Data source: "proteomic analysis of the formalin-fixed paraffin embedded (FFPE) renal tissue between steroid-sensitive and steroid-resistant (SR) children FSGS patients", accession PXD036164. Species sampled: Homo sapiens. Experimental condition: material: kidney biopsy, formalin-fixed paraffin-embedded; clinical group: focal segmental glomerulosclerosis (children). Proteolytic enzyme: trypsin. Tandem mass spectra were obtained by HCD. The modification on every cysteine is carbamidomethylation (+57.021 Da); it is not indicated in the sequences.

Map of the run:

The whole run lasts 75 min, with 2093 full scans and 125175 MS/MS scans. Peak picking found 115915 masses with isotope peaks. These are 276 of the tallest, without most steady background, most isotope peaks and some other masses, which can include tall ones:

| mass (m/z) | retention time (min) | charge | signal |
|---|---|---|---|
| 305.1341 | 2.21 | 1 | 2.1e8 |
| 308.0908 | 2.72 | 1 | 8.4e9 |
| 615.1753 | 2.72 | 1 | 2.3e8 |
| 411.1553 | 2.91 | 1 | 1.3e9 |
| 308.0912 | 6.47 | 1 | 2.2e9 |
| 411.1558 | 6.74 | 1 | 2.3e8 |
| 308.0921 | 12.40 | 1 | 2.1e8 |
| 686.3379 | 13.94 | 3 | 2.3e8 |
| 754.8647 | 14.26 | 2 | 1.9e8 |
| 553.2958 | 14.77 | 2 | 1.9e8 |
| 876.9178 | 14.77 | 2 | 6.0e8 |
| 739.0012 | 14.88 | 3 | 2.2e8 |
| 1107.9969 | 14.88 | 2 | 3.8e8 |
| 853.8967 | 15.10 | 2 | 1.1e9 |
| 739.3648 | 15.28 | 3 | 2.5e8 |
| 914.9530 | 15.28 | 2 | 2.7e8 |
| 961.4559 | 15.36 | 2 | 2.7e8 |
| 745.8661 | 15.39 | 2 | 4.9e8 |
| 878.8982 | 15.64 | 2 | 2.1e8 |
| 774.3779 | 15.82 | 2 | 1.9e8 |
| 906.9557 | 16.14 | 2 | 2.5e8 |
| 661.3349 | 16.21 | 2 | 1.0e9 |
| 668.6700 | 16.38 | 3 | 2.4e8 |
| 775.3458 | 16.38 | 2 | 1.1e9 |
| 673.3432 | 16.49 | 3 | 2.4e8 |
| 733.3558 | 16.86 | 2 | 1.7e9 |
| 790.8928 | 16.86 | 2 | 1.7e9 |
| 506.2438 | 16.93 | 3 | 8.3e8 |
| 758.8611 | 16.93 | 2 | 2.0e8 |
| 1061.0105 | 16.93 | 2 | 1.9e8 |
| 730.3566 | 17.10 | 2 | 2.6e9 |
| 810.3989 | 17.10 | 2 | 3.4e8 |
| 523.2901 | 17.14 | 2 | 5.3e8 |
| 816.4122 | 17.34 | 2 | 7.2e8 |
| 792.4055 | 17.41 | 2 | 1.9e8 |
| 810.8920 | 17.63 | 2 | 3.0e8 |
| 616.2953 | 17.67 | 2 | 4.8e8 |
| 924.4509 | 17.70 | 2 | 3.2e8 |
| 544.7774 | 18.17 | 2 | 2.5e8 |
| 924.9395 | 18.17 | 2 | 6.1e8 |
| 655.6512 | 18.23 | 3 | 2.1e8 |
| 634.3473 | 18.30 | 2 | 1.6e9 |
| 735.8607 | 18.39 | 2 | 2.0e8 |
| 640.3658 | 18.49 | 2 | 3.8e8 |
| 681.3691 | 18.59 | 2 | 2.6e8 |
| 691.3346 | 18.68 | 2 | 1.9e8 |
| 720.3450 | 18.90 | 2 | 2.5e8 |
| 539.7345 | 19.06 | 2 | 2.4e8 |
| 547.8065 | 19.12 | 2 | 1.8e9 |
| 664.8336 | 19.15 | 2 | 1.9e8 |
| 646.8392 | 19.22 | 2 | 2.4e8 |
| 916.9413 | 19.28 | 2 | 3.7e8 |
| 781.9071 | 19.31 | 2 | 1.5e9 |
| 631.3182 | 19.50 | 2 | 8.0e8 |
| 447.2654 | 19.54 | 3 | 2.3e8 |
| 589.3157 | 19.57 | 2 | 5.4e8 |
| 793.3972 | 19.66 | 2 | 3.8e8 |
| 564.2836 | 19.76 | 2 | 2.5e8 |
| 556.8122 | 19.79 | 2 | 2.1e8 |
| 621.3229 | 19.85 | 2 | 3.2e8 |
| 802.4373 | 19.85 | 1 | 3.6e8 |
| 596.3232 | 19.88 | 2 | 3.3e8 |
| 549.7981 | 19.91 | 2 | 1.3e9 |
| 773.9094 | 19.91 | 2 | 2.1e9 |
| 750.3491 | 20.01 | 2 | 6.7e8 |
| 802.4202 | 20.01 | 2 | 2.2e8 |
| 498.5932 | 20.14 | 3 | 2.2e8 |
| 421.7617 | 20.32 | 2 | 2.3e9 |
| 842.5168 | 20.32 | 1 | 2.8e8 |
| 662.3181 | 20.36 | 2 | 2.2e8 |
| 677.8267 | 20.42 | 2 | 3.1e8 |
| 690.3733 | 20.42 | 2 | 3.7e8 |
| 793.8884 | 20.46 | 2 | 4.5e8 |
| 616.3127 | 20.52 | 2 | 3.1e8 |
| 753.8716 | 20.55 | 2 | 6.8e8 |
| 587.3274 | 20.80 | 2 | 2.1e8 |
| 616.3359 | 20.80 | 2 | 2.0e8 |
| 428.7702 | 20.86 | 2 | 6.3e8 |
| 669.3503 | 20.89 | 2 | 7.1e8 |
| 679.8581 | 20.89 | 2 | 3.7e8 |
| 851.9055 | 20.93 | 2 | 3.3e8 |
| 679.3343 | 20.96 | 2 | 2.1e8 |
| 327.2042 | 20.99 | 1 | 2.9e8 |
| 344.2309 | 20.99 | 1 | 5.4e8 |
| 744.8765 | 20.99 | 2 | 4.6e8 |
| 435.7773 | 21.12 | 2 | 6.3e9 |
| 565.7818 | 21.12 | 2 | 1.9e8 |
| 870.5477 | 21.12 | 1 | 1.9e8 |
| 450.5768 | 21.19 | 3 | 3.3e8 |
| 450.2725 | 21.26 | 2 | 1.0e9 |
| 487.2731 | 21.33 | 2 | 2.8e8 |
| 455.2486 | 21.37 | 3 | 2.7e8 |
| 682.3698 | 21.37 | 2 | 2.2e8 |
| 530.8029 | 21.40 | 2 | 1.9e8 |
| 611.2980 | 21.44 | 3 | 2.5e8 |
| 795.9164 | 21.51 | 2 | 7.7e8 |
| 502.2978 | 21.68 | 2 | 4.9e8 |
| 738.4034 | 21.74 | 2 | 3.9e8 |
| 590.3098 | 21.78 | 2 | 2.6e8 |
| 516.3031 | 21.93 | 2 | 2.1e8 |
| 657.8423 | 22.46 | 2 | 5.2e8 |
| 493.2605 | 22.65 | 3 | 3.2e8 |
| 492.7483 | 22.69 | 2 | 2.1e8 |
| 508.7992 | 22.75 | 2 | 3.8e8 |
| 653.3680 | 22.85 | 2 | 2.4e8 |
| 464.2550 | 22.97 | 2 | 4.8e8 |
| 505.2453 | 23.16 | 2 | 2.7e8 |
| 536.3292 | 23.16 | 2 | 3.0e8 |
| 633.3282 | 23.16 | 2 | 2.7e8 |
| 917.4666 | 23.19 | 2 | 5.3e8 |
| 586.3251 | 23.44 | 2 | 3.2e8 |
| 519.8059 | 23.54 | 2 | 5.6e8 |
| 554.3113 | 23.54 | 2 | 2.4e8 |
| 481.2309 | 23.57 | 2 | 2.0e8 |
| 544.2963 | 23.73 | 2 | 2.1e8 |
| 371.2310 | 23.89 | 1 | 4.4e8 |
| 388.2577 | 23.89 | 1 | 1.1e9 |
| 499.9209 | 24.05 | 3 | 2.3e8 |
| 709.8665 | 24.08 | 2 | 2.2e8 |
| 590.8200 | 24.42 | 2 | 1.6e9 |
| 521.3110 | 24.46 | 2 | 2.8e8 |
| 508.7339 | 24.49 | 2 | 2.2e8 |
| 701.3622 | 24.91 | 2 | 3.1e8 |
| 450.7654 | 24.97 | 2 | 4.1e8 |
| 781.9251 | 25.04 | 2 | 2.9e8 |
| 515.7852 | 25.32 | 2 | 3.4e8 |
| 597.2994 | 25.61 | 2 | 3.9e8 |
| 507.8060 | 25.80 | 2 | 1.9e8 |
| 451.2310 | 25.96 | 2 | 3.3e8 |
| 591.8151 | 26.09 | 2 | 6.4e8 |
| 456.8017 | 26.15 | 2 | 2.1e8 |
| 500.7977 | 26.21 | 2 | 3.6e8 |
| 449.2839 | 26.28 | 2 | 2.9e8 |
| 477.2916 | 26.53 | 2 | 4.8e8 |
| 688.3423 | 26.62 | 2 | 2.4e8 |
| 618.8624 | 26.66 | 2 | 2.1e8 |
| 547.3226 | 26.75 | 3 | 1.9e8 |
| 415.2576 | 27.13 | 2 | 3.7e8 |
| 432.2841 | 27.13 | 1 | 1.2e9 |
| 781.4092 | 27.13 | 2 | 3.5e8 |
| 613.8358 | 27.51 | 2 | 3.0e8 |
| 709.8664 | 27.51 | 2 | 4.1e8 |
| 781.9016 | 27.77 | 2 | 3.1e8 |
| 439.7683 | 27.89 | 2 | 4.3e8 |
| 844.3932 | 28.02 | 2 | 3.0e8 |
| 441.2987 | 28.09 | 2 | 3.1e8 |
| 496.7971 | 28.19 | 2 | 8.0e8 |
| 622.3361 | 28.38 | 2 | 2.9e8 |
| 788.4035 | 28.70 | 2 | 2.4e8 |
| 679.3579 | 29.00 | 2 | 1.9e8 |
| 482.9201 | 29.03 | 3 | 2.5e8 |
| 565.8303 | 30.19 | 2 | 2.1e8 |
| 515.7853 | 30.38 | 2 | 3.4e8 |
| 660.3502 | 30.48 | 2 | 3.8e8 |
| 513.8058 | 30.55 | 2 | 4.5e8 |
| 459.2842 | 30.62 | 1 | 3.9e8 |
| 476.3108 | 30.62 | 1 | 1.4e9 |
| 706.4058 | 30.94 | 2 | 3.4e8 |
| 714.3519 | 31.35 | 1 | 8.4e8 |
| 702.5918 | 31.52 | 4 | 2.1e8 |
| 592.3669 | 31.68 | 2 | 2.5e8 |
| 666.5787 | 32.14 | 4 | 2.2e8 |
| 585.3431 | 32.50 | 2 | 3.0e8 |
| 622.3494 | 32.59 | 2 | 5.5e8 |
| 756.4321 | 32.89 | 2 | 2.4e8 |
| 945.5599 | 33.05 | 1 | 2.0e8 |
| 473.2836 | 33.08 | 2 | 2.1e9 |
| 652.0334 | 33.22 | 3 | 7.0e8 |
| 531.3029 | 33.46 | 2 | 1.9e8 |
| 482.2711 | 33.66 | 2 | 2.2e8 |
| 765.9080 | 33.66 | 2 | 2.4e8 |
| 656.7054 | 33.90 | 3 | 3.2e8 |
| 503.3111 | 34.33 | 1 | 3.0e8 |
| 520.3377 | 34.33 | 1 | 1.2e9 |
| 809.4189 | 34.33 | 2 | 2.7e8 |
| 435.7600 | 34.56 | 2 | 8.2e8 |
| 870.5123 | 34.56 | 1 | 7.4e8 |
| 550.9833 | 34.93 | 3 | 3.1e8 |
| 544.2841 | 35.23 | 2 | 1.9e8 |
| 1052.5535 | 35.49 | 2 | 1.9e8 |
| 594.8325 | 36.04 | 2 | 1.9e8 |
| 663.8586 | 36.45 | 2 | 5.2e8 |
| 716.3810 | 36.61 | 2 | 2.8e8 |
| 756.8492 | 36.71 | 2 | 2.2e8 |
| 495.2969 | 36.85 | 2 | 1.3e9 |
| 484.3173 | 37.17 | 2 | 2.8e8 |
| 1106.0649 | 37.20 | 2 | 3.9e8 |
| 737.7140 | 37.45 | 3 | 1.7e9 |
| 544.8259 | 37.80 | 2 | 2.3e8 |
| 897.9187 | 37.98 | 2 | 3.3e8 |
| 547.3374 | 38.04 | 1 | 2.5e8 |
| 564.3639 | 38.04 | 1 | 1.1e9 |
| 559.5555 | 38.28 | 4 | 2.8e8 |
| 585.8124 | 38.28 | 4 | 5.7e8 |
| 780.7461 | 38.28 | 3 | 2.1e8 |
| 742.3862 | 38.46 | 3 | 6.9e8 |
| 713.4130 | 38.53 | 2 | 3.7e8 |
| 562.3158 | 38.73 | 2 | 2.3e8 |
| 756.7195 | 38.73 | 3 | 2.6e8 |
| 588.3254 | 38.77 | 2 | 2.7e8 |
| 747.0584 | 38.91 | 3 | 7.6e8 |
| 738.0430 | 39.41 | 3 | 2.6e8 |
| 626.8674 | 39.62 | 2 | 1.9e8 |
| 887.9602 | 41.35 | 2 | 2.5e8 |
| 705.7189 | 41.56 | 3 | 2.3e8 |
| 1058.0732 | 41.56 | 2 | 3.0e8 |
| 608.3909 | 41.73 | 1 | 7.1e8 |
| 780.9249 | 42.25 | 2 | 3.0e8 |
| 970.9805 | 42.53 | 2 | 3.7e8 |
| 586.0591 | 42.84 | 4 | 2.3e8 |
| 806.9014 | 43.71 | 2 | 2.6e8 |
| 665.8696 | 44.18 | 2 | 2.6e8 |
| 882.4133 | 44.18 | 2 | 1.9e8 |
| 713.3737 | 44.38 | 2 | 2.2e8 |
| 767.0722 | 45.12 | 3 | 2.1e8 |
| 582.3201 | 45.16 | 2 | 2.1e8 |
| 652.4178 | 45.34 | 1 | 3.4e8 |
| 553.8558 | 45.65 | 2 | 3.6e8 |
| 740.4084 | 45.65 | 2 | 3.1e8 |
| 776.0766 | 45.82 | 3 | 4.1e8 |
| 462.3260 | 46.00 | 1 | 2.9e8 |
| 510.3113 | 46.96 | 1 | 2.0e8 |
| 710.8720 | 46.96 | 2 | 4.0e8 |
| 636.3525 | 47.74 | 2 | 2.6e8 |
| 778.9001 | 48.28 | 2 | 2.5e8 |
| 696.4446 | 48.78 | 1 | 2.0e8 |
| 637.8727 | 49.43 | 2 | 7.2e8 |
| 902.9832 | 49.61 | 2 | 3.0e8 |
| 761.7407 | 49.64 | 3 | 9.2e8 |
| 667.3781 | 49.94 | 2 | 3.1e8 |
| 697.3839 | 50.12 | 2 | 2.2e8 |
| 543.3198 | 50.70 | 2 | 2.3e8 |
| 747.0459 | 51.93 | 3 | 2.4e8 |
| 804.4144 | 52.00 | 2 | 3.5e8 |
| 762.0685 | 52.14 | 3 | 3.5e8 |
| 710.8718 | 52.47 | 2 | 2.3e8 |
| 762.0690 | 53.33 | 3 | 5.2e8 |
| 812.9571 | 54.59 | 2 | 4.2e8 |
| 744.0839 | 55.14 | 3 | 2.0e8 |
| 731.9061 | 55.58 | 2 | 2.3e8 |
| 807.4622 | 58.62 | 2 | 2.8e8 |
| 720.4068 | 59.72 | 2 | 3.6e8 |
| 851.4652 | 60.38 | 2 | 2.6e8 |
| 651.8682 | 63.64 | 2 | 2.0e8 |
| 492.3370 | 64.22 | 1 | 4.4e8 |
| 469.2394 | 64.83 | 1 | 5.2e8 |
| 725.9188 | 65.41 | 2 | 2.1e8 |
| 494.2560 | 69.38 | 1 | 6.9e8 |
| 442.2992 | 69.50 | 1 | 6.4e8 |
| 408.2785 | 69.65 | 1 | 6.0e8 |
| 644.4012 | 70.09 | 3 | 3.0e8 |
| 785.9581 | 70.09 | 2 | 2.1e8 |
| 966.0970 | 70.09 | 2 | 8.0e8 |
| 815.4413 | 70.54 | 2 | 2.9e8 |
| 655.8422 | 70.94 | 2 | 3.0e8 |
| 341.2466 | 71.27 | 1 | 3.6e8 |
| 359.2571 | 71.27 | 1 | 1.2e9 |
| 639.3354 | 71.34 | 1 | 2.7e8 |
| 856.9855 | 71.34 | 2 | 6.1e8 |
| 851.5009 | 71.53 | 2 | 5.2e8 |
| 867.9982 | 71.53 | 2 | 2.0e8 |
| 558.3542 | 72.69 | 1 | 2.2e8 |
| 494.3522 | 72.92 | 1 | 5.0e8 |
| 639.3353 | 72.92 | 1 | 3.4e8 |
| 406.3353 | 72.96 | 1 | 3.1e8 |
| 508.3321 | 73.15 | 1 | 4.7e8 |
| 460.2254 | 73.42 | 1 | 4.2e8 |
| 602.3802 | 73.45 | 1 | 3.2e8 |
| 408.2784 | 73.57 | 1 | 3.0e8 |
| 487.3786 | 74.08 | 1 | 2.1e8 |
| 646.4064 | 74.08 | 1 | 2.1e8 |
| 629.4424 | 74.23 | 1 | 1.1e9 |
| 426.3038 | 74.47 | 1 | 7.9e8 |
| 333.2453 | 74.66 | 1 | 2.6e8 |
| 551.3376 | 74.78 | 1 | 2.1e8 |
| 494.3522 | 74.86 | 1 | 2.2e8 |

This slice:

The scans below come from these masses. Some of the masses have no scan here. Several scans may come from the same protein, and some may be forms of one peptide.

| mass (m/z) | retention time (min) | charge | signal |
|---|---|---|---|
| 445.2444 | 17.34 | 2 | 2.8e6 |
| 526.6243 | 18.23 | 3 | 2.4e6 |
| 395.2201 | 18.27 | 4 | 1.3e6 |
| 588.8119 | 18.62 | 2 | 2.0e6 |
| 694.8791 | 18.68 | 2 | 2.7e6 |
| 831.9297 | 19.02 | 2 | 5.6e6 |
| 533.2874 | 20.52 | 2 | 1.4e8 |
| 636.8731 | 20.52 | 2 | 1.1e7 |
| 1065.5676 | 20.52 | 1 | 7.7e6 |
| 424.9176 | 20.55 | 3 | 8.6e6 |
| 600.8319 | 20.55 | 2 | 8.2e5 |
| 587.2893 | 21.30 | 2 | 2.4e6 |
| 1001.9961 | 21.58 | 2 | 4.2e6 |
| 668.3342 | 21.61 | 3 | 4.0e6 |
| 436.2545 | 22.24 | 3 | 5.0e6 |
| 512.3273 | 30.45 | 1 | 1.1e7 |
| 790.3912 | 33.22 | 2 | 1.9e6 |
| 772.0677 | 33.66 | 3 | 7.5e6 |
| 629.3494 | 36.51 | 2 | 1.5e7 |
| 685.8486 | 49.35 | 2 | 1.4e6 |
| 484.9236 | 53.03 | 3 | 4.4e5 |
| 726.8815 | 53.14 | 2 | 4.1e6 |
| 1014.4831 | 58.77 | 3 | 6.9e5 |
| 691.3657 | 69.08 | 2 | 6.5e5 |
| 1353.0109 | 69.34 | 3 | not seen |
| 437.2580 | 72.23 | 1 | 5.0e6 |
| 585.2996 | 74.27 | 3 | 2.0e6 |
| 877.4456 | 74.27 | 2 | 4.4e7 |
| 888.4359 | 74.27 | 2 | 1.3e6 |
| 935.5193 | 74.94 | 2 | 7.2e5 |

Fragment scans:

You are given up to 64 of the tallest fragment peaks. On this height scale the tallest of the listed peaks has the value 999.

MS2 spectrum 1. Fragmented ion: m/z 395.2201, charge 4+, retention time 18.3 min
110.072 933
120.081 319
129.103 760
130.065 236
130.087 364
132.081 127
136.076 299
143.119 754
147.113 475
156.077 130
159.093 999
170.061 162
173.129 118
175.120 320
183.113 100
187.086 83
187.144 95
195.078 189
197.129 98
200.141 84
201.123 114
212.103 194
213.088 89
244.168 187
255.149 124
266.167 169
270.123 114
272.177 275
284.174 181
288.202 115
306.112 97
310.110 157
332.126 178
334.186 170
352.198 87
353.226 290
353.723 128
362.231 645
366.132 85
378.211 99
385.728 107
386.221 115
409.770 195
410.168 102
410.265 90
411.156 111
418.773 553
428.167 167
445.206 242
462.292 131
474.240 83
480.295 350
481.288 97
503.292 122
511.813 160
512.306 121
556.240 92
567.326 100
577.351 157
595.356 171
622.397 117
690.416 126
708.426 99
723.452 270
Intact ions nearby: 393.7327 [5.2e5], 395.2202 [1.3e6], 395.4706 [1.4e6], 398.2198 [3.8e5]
Peak identities: y1 at 147.113, y2 at 284.174, y4 at 480.295, y6 at 723.452, y6++ at 362.231, y7++ at 418.773, y8++ at 511.813, b2 at 212.103, b5 at 556.240, y1-H2O at 129.103, y1-NH3 at 130.087, y6-H2O++ at 353.226, y6-NH3++ at 353.723, y7-H2O++ at 409.770, y7-NH3++ at 410.265, y9-NH3++ at 567.326, b2-NH3 at 195.078, b4-H2O at 410.168, b4-NH3 at 411.156, internal-PV at 197.129, internal-PD at 213.088, internal-TK(+14.02) at 244.168, internal-PVH at 334.186, imm. H at 110.072, imm. W at 159.093
Leading candidate: NPDTQWITK(+14.02)PVHK, probability 0.90

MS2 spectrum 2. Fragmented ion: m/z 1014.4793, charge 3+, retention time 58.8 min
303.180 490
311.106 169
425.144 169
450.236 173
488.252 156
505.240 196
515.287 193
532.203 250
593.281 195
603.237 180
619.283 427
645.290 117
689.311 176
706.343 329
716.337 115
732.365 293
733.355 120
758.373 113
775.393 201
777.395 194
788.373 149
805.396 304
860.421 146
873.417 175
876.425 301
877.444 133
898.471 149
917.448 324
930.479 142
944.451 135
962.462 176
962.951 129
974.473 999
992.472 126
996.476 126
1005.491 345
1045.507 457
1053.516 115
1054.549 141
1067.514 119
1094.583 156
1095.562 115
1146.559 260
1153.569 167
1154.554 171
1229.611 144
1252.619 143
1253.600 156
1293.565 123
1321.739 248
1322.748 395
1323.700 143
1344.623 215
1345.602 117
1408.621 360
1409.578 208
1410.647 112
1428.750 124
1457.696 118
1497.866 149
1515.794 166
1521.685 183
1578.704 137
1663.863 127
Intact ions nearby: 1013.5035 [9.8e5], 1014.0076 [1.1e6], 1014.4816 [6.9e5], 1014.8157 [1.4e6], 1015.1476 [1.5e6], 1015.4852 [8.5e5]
Peak identities: y2 at 303.180, y4 at 505.240, y5 at 619.283, y6 at 732.365, y7 at 860.421, y8 at 917.448, y9 at 974.473, y10 at 1045.507, y11 at 1146.559, y13 at 1408.621, y14 at 1521.685, b2 at 311.106, b3 at 425.144, b7 at 805.396, b8 at 876.425, y13-CH4SO at 1344.623, y14-CH4SO at 1457.696, b6-NH3 at 689.311, b7-NH3 at 788.373, a7 at 777.395, internal-PDGFD at 532.203, internal-PDGFDI at 645.290
Leading candidate: YM(+15.99)NPAIVAPDGFDIIDM(+15.99)TAGGQINSDQR, probability 0.99

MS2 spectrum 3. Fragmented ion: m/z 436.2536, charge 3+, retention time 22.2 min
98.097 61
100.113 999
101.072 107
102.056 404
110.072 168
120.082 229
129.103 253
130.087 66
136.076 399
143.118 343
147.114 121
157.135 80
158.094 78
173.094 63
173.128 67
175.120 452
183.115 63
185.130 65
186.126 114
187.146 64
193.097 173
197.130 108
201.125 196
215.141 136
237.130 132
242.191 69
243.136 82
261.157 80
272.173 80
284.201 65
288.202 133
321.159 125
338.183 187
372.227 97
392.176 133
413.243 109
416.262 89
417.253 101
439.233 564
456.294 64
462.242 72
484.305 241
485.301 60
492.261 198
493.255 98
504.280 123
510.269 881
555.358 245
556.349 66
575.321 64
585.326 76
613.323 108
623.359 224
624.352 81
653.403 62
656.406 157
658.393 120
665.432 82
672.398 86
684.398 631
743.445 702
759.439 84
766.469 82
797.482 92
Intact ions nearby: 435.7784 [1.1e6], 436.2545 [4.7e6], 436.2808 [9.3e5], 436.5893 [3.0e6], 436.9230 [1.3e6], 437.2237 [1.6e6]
Peak identities: y1 at 175.120, y2 at 338.183, y3 at 439.233, y4 at 510.269, y5 at 623.359, b2 at 242.191, b5 at 555.358, b6 at 684.398, b7 at 797.482, y1-NH3 at 158.094, y2-NH3 at 321.159, y4-H2O at 492.261, a6 at 656.406, imm. E at 102.056, imm. Y at 136.076
Leading candidate: VK(+14.02)LEAEIATYR, probability 0.80; or VKLE(+14.02)AEIATYR, probability 0.05

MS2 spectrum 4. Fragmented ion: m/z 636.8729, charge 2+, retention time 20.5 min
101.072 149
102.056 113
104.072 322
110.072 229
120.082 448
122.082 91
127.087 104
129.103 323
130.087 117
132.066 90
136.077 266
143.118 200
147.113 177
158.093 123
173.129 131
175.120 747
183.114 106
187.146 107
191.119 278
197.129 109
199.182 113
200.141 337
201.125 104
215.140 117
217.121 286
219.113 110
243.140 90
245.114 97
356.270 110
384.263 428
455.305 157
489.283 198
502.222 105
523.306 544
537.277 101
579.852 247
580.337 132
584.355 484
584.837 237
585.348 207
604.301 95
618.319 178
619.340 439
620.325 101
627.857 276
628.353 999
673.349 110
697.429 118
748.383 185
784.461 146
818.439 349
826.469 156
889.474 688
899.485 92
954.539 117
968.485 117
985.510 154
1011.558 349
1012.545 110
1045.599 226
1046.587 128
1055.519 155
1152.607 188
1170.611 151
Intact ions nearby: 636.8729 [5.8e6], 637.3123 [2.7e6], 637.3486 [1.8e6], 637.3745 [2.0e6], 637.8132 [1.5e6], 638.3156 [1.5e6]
Peak identities: y1 at 175.120, y4 at 489.283, y5 at 618.319, y7 at 818.439, y8 at 889.474, y9 at 1045.599, y9++ at 523.306, y10++ at 579.852, b3 at 384.263, b4 at 455.305, b7 at 784.461, y1-NH3 at 158.093, a2 at 200.141, a3 at 356.270, parent-H2O++ at 627.857, parent-NH3++ at 628.353, internal-SL-CO at 173.129, internal-SL-H2O at 183.114, internal-SL at 201.125, imm. E at 102.056
Leading candidate: NLK(+28.03)ASLENSLR, probability 0.90

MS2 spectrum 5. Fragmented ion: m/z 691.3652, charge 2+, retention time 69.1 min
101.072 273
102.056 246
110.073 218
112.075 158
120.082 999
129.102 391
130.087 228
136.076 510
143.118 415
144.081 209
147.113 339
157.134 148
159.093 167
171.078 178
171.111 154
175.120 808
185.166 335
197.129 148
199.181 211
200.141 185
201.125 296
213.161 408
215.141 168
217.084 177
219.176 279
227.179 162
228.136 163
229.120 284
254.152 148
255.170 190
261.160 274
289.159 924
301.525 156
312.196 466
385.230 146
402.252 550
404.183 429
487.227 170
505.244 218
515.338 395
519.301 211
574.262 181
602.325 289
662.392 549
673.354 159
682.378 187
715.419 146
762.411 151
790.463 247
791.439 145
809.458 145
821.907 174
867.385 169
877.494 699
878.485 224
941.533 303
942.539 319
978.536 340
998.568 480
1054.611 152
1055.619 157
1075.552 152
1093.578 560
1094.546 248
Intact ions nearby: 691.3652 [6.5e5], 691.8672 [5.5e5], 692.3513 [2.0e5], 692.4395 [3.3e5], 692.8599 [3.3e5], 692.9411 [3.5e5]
Peak identities: y1 at 175.120, y3 at 402.252, y4 at 515.338, y5 at 662.392, y6 at 790.463, y7 at 877.494, y8 at 978.536, b2 at 289.159, b3 at 404.183, b7 at 867.385, b9 at 1093.578, b4-H2O at 487.227, b5-H2O at 574.262, b9-H2O at 1075.552, a2 at 261.160, imm. Q at 101.072, imm. F at 120.082
Leading candidate: (+27.99)-FIDTSQFILNR, probability 0.90

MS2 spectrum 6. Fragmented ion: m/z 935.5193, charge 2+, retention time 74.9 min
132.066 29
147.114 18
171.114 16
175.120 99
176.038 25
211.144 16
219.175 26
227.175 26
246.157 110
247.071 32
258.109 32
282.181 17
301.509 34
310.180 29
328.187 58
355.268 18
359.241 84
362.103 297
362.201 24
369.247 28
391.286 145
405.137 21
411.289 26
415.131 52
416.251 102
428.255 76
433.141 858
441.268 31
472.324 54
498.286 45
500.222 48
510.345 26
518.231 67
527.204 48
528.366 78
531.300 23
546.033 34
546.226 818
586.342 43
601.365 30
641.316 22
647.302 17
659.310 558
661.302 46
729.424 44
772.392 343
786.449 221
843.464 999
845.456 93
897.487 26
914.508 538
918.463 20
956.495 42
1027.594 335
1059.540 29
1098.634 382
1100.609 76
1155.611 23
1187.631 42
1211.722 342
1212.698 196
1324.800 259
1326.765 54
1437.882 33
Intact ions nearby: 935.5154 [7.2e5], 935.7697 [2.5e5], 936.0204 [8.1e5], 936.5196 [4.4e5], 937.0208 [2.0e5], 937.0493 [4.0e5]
Peak identities: y1 at 175.120, y2 at 246.157, y3 at 359.241, y4 at 472.324, y5 at 601.365, y6 at 729.424, y7 at 786.449, y8 at 843.464, y9 at 914.508, y10 at 1027.594, y11 at 1098.634, y12 at 1211.722, y13 at 1324.800, y14 at 1437.882, b1 at 176.038, b2 at 247.071, b3 at 362.103, b4 at 433.141, b5 at 546.226, b6 at 659.310, b7 at 772.392, y9-NH3 at 897.487, b4-H2O at 415.131, a5 at 518.231, internal-II at 227.175, internal-QE at 258.109
Leading candidate: (+27.99)-M(+15.99)ADAIILAIAGGQELLAR, probability 0.90

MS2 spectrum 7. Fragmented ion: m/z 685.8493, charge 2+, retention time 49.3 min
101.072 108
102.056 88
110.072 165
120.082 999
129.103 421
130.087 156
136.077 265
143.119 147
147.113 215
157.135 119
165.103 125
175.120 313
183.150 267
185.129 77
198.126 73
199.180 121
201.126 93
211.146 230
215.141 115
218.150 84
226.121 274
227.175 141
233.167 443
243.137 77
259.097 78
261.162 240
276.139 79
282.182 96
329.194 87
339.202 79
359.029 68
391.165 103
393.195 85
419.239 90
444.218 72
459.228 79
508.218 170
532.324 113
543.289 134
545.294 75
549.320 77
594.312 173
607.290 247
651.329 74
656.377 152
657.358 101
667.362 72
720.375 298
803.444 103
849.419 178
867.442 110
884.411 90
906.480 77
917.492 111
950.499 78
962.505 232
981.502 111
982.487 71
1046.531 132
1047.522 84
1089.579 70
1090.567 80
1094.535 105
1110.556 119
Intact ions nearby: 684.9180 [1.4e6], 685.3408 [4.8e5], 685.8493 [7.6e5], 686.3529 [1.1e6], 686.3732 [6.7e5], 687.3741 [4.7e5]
Peak identities: y1 at 175.120, y3 at 393.195, y4 at 508.218, y5 at 607.290, y6 at 720.375, y7 at 867.442, b2 at 261.162, y3-CH4SO at 329.194, y5-CH4SO at 543.289, y6-CH4SO at 656.377, y7-CH4SO at 803.444, y8-CH4SO at 917.492, y9-CH4SO at 1046.531, a2 at 233.167, internal-FEN at 391.165, imm. E at 102.056, imm. F at 120.082
Leading candidate: LFENFLVDM(+15.99)AR, probability 0.99

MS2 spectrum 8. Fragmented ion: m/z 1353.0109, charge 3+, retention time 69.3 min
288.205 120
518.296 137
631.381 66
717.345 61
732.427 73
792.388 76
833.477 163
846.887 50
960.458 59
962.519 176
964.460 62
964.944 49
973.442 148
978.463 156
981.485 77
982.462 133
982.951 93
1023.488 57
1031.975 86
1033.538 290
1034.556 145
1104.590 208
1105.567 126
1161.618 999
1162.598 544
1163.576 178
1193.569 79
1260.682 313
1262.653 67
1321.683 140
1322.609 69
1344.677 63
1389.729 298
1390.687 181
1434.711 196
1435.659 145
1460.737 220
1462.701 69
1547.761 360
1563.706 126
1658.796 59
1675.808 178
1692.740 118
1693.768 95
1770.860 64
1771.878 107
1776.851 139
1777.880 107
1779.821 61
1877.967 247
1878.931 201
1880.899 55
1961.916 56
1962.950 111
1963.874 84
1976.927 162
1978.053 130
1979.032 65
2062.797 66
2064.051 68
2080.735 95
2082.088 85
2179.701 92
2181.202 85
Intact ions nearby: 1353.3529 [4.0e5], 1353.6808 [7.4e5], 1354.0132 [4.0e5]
Peak identities: none
Leading candidate: no peptide assigned

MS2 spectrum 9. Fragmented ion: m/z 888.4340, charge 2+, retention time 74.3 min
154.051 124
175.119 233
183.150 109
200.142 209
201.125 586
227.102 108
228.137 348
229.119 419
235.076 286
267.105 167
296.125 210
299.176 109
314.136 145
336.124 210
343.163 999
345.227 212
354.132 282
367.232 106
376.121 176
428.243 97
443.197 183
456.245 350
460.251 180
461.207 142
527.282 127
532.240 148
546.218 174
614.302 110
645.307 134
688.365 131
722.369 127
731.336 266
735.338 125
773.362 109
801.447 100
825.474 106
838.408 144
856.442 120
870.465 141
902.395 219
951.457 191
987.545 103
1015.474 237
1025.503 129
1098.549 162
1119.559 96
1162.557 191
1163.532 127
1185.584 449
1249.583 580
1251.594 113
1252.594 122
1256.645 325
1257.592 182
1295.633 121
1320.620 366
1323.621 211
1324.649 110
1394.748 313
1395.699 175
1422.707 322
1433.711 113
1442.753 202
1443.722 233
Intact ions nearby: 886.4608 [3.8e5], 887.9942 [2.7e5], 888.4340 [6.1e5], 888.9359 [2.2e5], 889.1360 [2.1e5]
Peak identities: y2 at 267.105, y3 at 354.132, y8 at 902.395, y9 at 1015.474, y10 at 1162.557, y11 at 1249.583, y12 at 1320.620, y13 at 1433.711, b2 at 229.119, b3 at 343.163, b4 at 456.245, b5 at 527.282, b6 at 614.302, b9 at 1025.503, b11 at 1252.594, b13 at 1422.707, y3-H2O at 336.124, y10-CH4SO at 1098.549, y11-CH4SO at 1185.584, b8-H2O at 856.442, a2 at 201.125, internal-IN-CO at 200.142, internal-IN at 228.137, internal-SM(+15.99) at 235.076
Leading candidate: DINLASFIEQVAVSM(+15.99)T with a sodium ion in place of a proton (+21.982 Da) (unlocalised), probability 0.90

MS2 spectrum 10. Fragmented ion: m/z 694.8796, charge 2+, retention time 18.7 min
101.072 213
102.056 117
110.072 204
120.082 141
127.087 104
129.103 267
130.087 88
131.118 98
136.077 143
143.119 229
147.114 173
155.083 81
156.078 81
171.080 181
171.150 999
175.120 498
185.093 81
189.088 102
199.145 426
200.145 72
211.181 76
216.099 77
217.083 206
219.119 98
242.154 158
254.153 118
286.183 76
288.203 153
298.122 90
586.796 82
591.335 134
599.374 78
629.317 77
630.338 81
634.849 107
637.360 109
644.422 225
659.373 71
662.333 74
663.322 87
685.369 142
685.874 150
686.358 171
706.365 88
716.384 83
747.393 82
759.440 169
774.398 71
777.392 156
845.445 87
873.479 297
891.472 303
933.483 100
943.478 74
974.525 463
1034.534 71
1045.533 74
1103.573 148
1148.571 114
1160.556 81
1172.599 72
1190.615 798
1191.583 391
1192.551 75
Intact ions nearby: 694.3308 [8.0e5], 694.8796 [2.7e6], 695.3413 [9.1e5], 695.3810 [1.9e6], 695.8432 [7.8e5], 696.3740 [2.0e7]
Peak identities: y1 at 175.120, y2 at 288.203, y5 at 644.422, y6 at 759.440, y7 at 873.479, y8 at 974.525, y9 at 1103.573, y10 at 1190.615, b2 at 199.145, b3 at 286.183, y10-H2O at 1172.599, y10-H2O++ at 586.796, a2 at 171.150, parent-H2O++ at 685.874, parent-NH3++ at 686.358, internal-SE-CO at 189.088, internal-TN at 216.099, internal-SE at 217.083, imm. E at 102.056
Leading candidate: VVSETNDTK(+27.99)VLR, probability 0.90

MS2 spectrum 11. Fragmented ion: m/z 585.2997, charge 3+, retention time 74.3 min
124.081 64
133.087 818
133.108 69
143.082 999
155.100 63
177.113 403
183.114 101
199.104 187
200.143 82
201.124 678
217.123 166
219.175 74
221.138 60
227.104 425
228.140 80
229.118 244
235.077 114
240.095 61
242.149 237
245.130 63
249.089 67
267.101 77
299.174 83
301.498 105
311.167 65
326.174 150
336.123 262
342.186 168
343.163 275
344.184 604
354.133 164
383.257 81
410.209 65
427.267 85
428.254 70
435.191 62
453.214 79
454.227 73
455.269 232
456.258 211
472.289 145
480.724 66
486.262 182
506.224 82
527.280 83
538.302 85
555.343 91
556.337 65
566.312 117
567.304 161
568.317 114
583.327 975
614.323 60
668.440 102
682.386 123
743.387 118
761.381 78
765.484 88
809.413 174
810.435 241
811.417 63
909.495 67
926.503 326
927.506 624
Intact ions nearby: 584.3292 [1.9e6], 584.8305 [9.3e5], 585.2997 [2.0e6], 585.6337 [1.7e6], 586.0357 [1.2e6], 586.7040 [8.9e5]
Compared with scan 9, this peptide measures about 21.98 Da lighter. Shared peaks include scan 9's b2, b3, b5, y2 and y3.
Peak identities: y2 at 267.101, y3 at 354.133, b2 at 229.118, b3 at 343.163, b5 at 527.280, b6 at 614.323, b7 at 761.381, y2-H2O at 249.089, y3-H2O at 336.123, y4-H2O at 435.191, y5-H2O at 506.224, a2 at 201.124
Leading candidate: DINLASFIEQVAVSM(+15.99)T, probability 0.90

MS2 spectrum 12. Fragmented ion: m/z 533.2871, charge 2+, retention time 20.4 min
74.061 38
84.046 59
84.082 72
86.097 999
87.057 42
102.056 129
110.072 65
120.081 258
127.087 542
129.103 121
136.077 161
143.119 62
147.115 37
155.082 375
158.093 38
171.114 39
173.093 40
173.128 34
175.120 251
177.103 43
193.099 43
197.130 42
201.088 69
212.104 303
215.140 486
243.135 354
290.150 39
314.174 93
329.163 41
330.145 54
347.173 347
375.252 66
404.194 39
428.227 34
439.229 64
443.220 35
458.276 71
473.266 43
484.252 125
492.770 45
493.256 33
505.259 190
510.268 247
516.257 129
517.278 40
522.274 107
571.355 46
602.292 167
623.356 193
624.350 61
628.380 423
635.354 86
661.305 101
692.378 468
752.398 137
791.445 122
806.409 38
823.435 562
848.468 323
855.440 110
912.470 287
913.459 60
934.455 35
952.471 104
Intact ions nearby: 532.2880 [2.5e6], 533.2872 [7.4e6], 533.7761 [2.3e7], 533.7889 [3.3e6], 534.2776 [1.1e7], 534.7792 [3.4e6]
Peak identities: y1 at 175.120, y3 at 439.229, y4 at 510.268, y5 at 623.356, y6 at 752.398, y7 at 823.435, y8 at 952.471, b2 at 243.135, b3 at 314.174, b4 at 443.220, y1-NH3 at 158.093, y7-NH3 at 806.409, y8-H2O at 934.455, a2 at 215.140, imm. T at 74.061, imm. E-H2O at 84.046, imm. L/I at 86.097, imm. E at 102.056, imm. Y at 136.077
Leading candidate: LEAEIATYR, probability 0.99
Probably mixed in: GPGYGIM(+15.99)SIR (2+, m/z 533.78): b2 at 155.082, b3 at 212.104, y4 at 522.274, y5 at 635.354, y6 at 692.378, y7 at 855.440, y8 at 912.470

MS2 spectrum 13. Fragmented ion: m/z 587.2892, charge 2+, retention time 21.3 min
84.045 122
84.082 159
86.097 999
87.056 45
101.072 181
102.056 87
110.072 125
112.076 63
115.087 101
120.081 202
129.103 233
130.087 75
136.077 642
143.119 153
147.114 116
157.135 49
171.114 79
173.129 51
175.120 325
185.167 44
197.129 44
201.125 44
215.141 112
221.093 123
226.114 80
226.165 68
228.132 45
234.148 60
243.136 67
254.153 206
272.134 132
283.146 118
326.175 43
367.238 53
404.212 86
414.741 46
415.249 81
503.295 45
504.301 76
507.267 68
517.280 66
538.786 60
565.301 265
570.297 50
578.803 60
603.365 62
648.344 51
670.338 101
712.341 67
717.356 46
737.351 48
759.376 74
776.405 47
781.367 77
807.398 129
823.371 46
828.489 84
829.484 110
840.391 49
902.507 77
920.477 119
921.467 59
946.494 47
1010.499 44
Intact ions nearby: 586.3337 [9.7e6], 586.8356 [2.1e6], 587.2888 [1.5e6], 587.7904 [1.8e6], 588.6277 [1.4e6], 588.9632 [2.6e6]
Peak identities: y1 at 147.114, y2 at 234.148, y5 at 565.301, y6 at 712.341, y7 at 840.391, y9 at 1010.499, b2 at 221.093, y1-H2O at 129.103, y1-NH3 at 130.087, y7-NH3 at 823.371, imm. Q-NH3 at 84.045, imm. K-NH3 at 84.082, imm. L/I at 86.097, imm. Q at 101.072, imm. F at 120.081, imm. Y at 136.077
Leading candidate: YGIQM(+15.99)PSFSK, probability 0.99

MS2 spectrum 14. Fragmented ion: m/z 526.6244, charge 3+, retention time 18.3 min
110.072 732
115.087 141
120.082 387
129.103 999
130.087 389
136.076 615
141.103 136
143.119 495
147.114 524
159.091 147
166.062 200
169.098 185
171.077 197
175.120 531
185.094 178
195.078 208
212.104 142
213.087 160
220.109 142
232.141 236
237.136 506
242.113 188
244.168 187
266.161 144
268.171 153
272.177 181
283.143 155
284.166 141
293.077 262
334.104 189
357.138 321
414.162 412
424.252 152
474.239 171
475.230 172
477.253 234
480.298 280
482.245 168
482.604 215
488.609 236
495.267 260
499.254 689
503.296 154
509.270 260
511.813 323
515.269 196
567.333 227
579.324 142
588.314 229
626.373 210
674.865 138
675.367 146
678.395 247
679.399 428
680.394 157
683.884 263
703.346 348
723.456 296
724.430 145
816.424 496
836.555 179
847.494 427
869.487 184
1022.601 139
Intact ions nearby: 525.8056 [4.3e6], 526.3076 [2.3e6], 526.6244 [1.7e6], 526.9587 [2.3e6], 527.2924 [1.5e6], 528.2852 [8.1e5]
The same neutral mass as scan 1, at another charge and at about the same time. Shared peaks include scan 1's b2, y1, y4, y6 and y8++.
Peak identities: y1 at 147.114, y4 at 480.298, y6 at 723.456, y8++ at 511.813, y10++ at 626.373, y11++ at 683.884, y12+++ at 488.609, b2 at 212.104, y1-H2O at 129.103, y1-NH3 at 130.087, y2-H2O at 266.161, y4-NH3++ at 232.141, y8-NH3++ at 503.296, y9-NH3++ at 567.333, y11-H2O++ at 674.865, y11-NH3++ at 675.367, b2-NH3 at 195.078, imm. H at 110.072, imm. W at 159.091
Leading candidate: NPDTQWITK(+14.02)PVHK, probability 0.90

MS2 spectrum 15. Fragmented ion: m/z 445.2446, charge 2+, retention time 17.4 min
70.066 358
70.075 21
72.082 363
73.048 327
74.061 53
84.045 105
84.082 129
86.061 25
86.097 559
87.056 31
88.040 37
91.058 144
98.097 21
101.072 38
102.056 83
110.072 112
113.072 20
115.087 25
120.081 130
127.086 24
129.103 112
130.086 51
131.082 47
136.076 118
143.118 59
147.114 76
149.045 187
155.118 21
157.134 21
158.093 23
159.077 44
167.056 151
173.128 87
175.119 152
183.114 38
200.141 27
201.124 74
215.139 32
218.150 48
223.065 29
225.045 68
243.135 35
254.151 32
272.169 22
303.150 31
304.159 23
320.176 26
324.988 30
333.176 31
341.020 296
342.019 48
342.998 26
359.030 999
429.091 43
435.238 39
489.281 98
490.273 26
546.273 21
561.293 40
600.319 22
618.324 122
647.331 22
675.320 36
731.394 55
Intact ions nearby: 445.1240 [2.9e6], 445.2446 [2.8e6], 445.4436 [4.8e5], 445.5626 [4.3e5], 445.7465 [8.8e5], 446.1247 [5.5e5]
Relative to scan 4, the neutral mass is about 383.26 Da lighter. The peaks in common include scan 4's y1, y4 and y5.
Peak identities: y1 at 175.119, y4 at 489.281, y5 at 618.324, b2 at 159.077, y1-NH3 at 158.093, y5-H2O at 600.319, b3-H2O at 254.151, a2 at 131.082, imm. E-H2O at 84.045, imm. L/I at 86.097, imm. N at 87.056, imm. E at 102.056
Leading candidate: ASLENSLR, probability 0.95

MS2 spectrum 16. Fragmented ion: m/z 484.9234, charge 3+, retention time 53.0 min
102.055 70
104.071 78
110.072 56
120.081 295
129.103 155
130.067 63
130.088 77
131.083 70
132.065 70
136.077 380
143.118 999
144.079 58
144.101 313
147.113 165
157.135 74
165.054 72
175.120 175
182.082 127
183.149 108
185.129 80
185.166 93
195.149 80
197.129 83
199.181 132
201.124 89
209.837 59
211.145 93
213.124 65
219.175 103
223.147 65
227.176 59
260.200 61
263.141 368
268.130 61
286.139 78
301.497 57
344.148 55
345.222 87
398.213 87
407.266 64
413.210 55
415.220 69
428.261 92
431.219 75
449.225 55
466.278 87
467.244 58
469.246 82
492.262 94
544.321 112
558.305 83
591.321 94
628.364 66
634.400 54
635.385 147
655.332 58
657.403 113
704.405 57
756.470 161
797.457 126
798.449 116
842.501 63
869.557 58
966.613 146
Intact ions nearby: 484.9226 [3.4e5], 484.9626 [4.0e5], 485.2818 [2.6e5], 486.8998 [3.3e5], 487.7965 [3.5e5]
Peak identities: y1 at 175.120, y3 at 345.222, y4 at 492.262, y5 at 655.332, y7++ at 449.225, b3 at 344.148, y4-CH4SO at 428.261, a2 at 201.124, imm. E at 102.055, imm. Y at 136.077
Leading candidate: IDDVLELYM(+15.99)GIR, probability 0.90

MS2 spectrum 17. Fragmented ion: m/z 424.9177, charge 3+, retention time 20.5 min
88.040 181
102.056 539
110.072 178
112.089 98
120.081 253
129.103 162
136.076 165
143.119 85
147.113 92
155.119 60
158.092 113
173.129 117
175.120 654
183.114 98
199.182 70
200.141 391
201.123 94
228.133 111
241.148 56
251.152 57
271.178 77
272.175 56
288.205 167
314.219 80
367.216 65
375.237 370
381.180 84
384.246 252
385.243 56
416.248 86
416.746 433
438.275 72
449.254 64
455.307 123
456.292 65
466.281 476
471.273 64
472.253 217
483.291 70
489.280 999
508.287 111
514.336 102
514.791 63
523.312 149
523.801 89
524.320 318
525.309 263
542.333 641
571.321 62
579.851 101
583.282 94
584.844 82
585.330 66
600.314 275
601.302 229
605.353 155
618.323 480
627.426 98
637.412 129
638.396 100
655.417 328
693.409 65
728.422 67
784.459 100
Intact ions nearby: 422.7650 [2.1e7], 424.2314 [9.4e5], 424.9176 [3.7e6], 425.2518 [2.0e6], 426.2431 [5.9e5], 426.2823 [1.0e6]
Same neutral mass as scan 4, in a different charge state and at about the same time. Recurring here: that scan's b7, y1, y4, y5, y9++ and y10++.
Peak identities: y1 at 175.120, y2 at 288.205, y3 at 375.237, y4 at 489.280, y5 at 618.323, y9++ at 523.312, y10++ at 579.851, b2 at 228.133, b5 at 542.333, b6 at 655.417, b7 at 784.459, y1-NH3 at 158.092, y2-NH3 at 271.178, y4-H2O at 471.273, y4-NH3 at 472.253, y5-H2O at 600.314, y5-NH3 at 601.302, y9-NH3++ at 514.791, b4-NH3 at 438.275, b5-H2O at 524.320, b5-NH3 at 525.309, b6-H2O at 637.412, b6-NH3 at 638.396, a2 at 200.141, a5 at 514.336, a6 at 627.426, internal-SL-CO at 173.129, internal-SL-H2O at 183.114, internal-SL at 201.123, imm. E at 102.056, imm. R-NH3 at 112.089
Leading candidate: NLK(+28.03)ASLENSLR, probability 0.85

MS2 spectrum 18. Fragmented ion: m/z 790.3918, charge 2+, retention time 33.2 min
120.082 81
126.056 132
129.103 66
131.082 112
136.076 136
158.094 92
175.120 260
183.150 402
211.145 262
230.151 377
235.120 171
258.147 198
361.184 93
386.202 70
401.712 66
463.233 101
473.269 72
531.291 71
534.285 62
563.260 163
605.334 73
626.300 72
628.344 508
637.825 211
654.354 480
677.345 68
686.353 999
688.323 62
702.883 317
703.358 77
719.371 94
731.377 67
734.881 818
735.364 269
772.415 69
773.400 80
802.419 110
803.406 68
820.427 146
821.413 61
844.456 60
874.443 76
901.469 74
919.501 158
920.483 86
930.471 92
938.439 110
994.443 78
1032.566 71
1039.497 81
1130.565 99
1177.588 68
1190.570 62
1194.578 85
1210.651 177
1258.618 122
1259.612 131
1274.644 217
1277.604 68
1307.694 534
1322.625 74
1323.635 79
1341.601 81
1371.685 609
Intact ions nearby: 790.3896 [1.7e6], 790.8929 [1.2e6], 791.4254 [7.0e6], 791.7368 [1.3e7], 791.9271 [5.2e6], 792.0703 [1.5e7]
Peak identities: none
Leading candidate: no peptide assigned

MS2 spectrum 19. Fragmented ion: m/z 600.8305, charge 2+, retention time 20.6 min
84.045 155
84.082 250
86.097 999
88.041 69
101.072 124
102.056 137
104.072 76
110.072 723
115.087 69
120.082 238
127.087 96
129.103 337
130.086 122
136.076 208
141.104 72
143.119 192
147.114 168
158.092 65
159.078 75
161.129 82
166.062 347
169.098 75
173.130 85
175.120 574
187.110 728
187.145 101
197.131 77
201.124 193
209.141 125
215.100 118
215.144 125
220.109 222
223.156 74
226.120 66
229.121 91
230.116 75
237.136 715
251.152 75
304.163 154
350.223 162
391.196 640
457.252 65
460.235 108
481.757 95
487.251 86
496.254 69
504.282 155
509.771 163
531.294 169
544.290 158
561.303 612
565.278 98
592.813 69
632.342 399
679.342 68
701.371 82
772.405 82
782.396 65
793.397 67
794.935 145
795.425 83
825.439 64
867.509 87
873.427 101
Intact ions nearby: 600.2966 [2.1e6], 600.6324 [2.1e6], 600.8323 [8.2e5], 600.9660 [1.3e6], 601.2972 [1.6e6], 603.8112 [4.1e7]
Peak identities: none
Leading candidate: unassigned

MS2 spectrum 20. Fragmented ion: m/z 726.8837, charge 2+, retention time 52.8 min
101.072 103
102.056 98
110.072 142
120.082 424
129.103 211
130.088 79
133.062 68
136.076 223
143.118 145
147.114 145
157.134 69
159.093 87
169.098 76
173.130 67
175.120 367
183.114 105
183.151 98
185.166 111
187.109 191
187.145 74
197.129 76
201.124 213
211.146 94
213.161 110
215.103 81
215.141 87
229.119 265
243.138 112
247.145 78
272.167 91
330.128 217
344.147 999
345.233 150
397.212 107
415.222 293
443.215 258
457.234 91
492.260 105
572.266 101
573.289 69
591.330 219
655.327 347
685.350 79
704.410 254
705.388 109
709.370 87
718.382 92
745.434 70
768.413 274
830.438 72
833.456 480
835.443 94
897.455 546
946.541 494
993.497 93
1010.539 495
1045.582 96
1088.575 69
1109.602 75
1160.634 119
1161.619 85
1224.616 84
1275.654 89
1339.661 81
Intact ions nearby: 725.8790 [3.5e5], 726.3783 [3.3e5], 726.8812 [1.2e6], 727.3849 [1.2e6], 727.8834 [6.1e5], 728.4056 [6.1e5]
The same neutral mass as scan 16, in a different charge state and at about the same time. The peaks in common include scan 16's b3, y1, y4 and y5.
Peak identities: y1 at 175.120, y4 at 492.260, y5 at 655.327, y6 at 768.413, y7 at 897.455, y8 at 1010.539, y9 at 1109.602, y11 at 1339.661, b2 at 229.119, b3 at 344.147, b4 at 443.215, b6 at 685.350, y5-CH4SO at 591.330, y6-CH4SO at 704.410, y7-CH4SO at 833.456, y8-CH4SO at 946.541, y10-CH4SO at 1160.634, a2 at 201.124, a4 at 415.222, internal-VL-CO at 185.166, internal-DV-CO at 187.109, internal-VL at 213.161, internal-DV at 215.103, internal-LE-CO at 215.141, internal-LE at 243.138, internal-DVLE at 457.234, imm. E at 102.056, imm. Y at 136.076
Leading candidate: IDDVLELYM(+15.99)GIR, probability 0.99

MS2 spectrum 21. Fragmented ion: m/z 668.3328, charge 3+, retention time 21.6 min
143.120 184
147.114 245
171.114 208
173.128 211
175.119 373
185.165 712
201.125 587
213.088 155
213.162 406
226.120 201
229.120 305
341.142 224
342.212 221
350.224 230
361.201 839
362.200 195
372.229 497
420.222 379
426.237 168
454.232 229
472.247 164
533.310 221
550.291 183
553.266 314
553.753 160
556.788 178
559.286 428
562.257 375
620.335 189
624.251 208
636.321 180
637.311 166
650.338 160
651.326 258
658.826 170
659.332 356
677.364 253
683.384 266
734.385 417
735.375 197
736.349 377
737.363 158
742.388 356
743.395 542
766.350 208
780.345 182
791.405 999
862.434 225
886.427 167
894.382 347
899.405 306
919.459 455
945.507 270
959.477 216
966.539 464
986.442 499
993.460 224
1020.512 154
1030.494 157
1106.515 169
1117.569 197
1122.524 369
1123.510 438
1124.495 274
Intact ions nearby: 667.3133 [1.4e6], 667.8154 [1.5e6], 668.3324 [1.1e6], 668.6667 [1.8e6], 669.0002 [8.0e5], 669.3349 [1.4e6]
Peak identities: y1 at 175.119, y4 at 420.222, y5 at 533.310, y6 at 620.335, y7 at 677.364, y8 at 734.385, y9 at 791.405, y10 at 862.434, y11 at 919.459, y12 at 1020.512, y13 at 1117.569, y13++ at 559.286, b5 at 472.247, b9 at 886.427, y13-H2O++ at 550.291, b2-H2O at 213.088, b4-H2O at 341.142, b5-H2O at 454.232, b12-H2O at 1123.510
Leading candidate: ETAGLVEGEPTGAGGGSLSASR, probability 0.99

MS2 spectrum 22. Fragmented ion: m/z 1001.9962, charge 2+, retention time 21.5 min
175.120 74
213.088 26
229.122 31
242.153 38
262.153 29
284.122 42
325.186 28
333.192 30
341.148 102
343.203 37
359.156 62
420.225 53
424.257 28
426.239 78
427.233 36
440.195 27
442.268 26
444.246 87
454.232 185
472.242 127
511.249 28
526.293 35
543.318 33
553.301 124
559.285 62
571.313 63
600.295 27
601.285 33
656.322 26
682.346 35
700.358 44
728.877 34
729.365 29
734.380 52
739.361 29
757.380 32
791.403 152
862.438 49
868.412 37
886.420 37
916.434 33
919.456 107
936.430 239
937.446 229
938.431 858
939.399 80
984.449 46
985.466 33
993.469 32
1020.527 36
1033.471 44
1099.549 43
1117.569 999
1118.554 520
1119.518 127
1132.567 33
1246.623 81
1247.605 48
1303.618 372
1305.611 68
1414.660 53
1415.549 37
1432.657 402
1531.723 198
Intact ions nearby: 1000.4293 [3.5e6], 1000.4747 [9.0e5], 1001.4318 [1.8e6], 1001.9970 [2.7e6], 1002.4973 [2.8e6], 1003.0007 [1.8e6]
Same neutral mass as scan 21, in a different charge state and at about the same time. Shared peaks include that scan's y1, y4, y8, y9, y10, y11, y13 and y13++.
Peak identities: y1 at 175.120, y2 at 262.153, y3 at 333.192, y4 at 420.225, y8 at 734.380, y9 at 791.403, y10 at 862.438, y11 at 919.456, y13 at 1117.569, y13++ at 559.285, y14 at 1246.623, y15 at 1303.618, y16 at 1432.657, y17 at 1531.723, b4 at 359.156, b5 at 472.242, b6 at 571.313, b7 at 700.358, b8 at 757.380, b9 at 886.420, y13-H2O at 1099.549, y16-H2O at 1414.660, b2-H2O at 213.088, b3-H2O at 284.122, b4-H2O at 341.148, b5-H2O at 454.232, b6-H2O at 553.301, b7-H2O at 682.346, b8-H2O at 739.361, b9-H2O at 868.412, a5 at 444.246, a6 at 543.318, parent-NH3++ at 993.469
Leading candidate: ETAGLVEGEPTGAGGGSLSASR, probability 0.99

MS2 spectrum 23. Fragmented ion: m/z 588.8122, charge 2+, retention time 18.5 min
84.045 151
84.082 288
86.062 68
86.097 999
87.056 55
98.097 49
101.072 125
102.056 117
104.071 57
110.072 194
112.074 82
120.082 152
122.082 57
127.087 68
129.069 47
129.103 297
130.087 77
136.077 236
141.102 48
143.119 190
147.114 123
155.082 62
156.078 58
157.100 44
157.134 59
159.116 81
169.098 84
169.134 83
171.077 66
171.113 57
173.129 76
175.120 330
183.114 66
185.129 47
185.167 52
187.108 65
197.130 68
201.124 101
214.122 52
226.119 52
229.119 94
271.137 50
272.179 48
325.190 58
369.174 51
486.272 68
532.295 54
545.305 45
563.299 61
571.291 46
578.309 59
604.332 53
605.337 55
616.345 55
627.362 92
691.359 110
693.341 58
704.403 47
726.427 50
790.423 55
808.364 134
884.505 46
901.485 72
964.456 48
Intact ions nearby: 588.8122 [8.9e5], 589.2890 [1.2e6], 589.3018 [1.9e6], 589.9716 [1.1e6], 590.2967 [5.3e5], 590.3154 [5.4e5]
Peak identities: y1 at 175.120, y5 at 563.299, y6 at 691.359, y7 at 790.423, b2 at 229.119, y6-CH4SO at 627.362, y7-CH4SO at 726.427, b4-H2O at 369.174, a2 at 201.124, imm. Q-NH3 at 84.045, imm. L/I at 86.097, imm. Q at 101.072
Leading candidate: LDSAVQM(+15.99)AGLR, probability 0.99

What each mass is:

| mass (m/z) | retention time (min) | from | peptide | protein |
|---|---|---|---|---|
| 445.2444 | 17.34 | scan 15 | ASLENSLR | KRT18 (or a close relative) |
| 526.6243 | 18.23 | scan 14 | NPDTQWITK(+14.02)PVHK | RPL15 |
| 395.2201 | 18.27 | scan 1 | NPDTQWITK(+14.02)PVHK | RPL15 |
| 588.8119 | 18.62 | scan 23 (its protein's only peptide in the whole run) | LDSAVQM(+15.99)AGLR | ARMCX1 (rests on one peptide) |
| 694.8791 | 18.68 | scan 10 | VVSETNDTK(+27.99)VLR | KRT18 (or a close relative) |
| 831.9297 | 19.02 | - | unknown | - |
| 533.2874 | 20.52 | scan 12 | LEAEIATYR | KRT18 (or a close relative) |
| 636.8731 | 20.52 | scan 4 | NLK(+28.03)ASLENSLR | KRT18 (or a close relative) |
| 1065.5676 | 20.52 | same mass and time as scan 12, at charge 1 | LEAEIATYR | KRT18 (or a close relative) |
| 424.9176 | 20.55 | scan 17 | NLK(+28.03)ASLENSLR | KRT18 (or a close relative) |
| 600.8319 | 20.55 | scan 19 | unknown | - |
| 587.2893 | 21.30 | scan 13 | YGIQM(+15.99)PSFSK | IQGAP2 |
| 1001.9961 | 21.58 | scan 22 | ETAGLVEGEPTGAGGGSLSASR | GIPC2 |
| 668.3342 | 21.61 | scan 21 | ETAGLVEGEPTGAGGGSLSASR | GIPC2 |
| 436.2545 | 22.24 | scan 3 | VK(+14.02)LEAEIATYR (site uncertain) | KRT18 (or a close relative) |
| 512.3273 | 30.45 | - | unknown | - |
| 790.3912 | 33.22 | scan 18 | unknown | - |
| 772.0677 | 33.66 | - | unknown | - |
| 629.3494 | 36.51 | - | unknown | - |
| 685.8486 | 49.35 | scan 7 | LFENFLVDM(+15.99)AR | ITPR2 |
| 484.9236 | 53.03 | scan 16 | IDDVLELYM(+15.99)GIR | GIPC2 |
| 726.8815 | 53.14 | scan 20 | IDDVLELYM(+15.99)GIR | GIPC2 |
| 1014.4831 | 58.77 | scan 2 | YM(+15.99)NPAIVAPDGFDIIDM(+15.99)TAGGQINSDQR | IQGAP2 |
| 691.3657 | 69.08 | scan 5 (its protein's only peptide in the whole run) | (+27.99)-FIDTSQFILNR | TIMM8A (rests on one peptide) |
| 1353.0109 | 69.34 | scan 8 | unknown | - |
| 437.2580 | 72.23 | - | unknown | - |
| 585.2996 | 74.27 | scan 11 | DINLASFIEQVAVSM(+15.99)T | PCBD1 |
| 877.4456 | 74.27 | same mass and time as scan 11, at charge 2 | DINLASFIEQVAVSM(+15.99)T | PCBD1 |
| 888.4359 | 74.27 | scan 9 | DINLASFIEQVAVSM(+15.99)T plus a sodium ion in place of a proton (+21.982 Da), site not determined | PCBD1 |
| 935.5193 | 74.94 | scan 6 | (+27.99)-M(+15.99)ADAIILAIAGGQELLAR | SEC31A |

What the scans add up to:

- Scans 2 and 13: 2 peptides of Ras GTPase-activating-like protein IQGAP2 (IQGAP2, Q13576). These scans cover residues 189-198 and 1108-1135 of its 1575 residues.
- Scans 3, 4, 10, 12, 15 and 17: 5 peptides of Keratin, type I cytoskeletal 18 (KRT18, P05783). These scans cover residues 315-325, 371-381 and 418-429 of its 430 residues.
- Scans 16, 20, 21 and 22: 2 peptides of PDZ domain-containing protein GIPC2 (GIPC2, Q8TF65). These scans cover residues 15-36 and 250-261 of its 315 residues.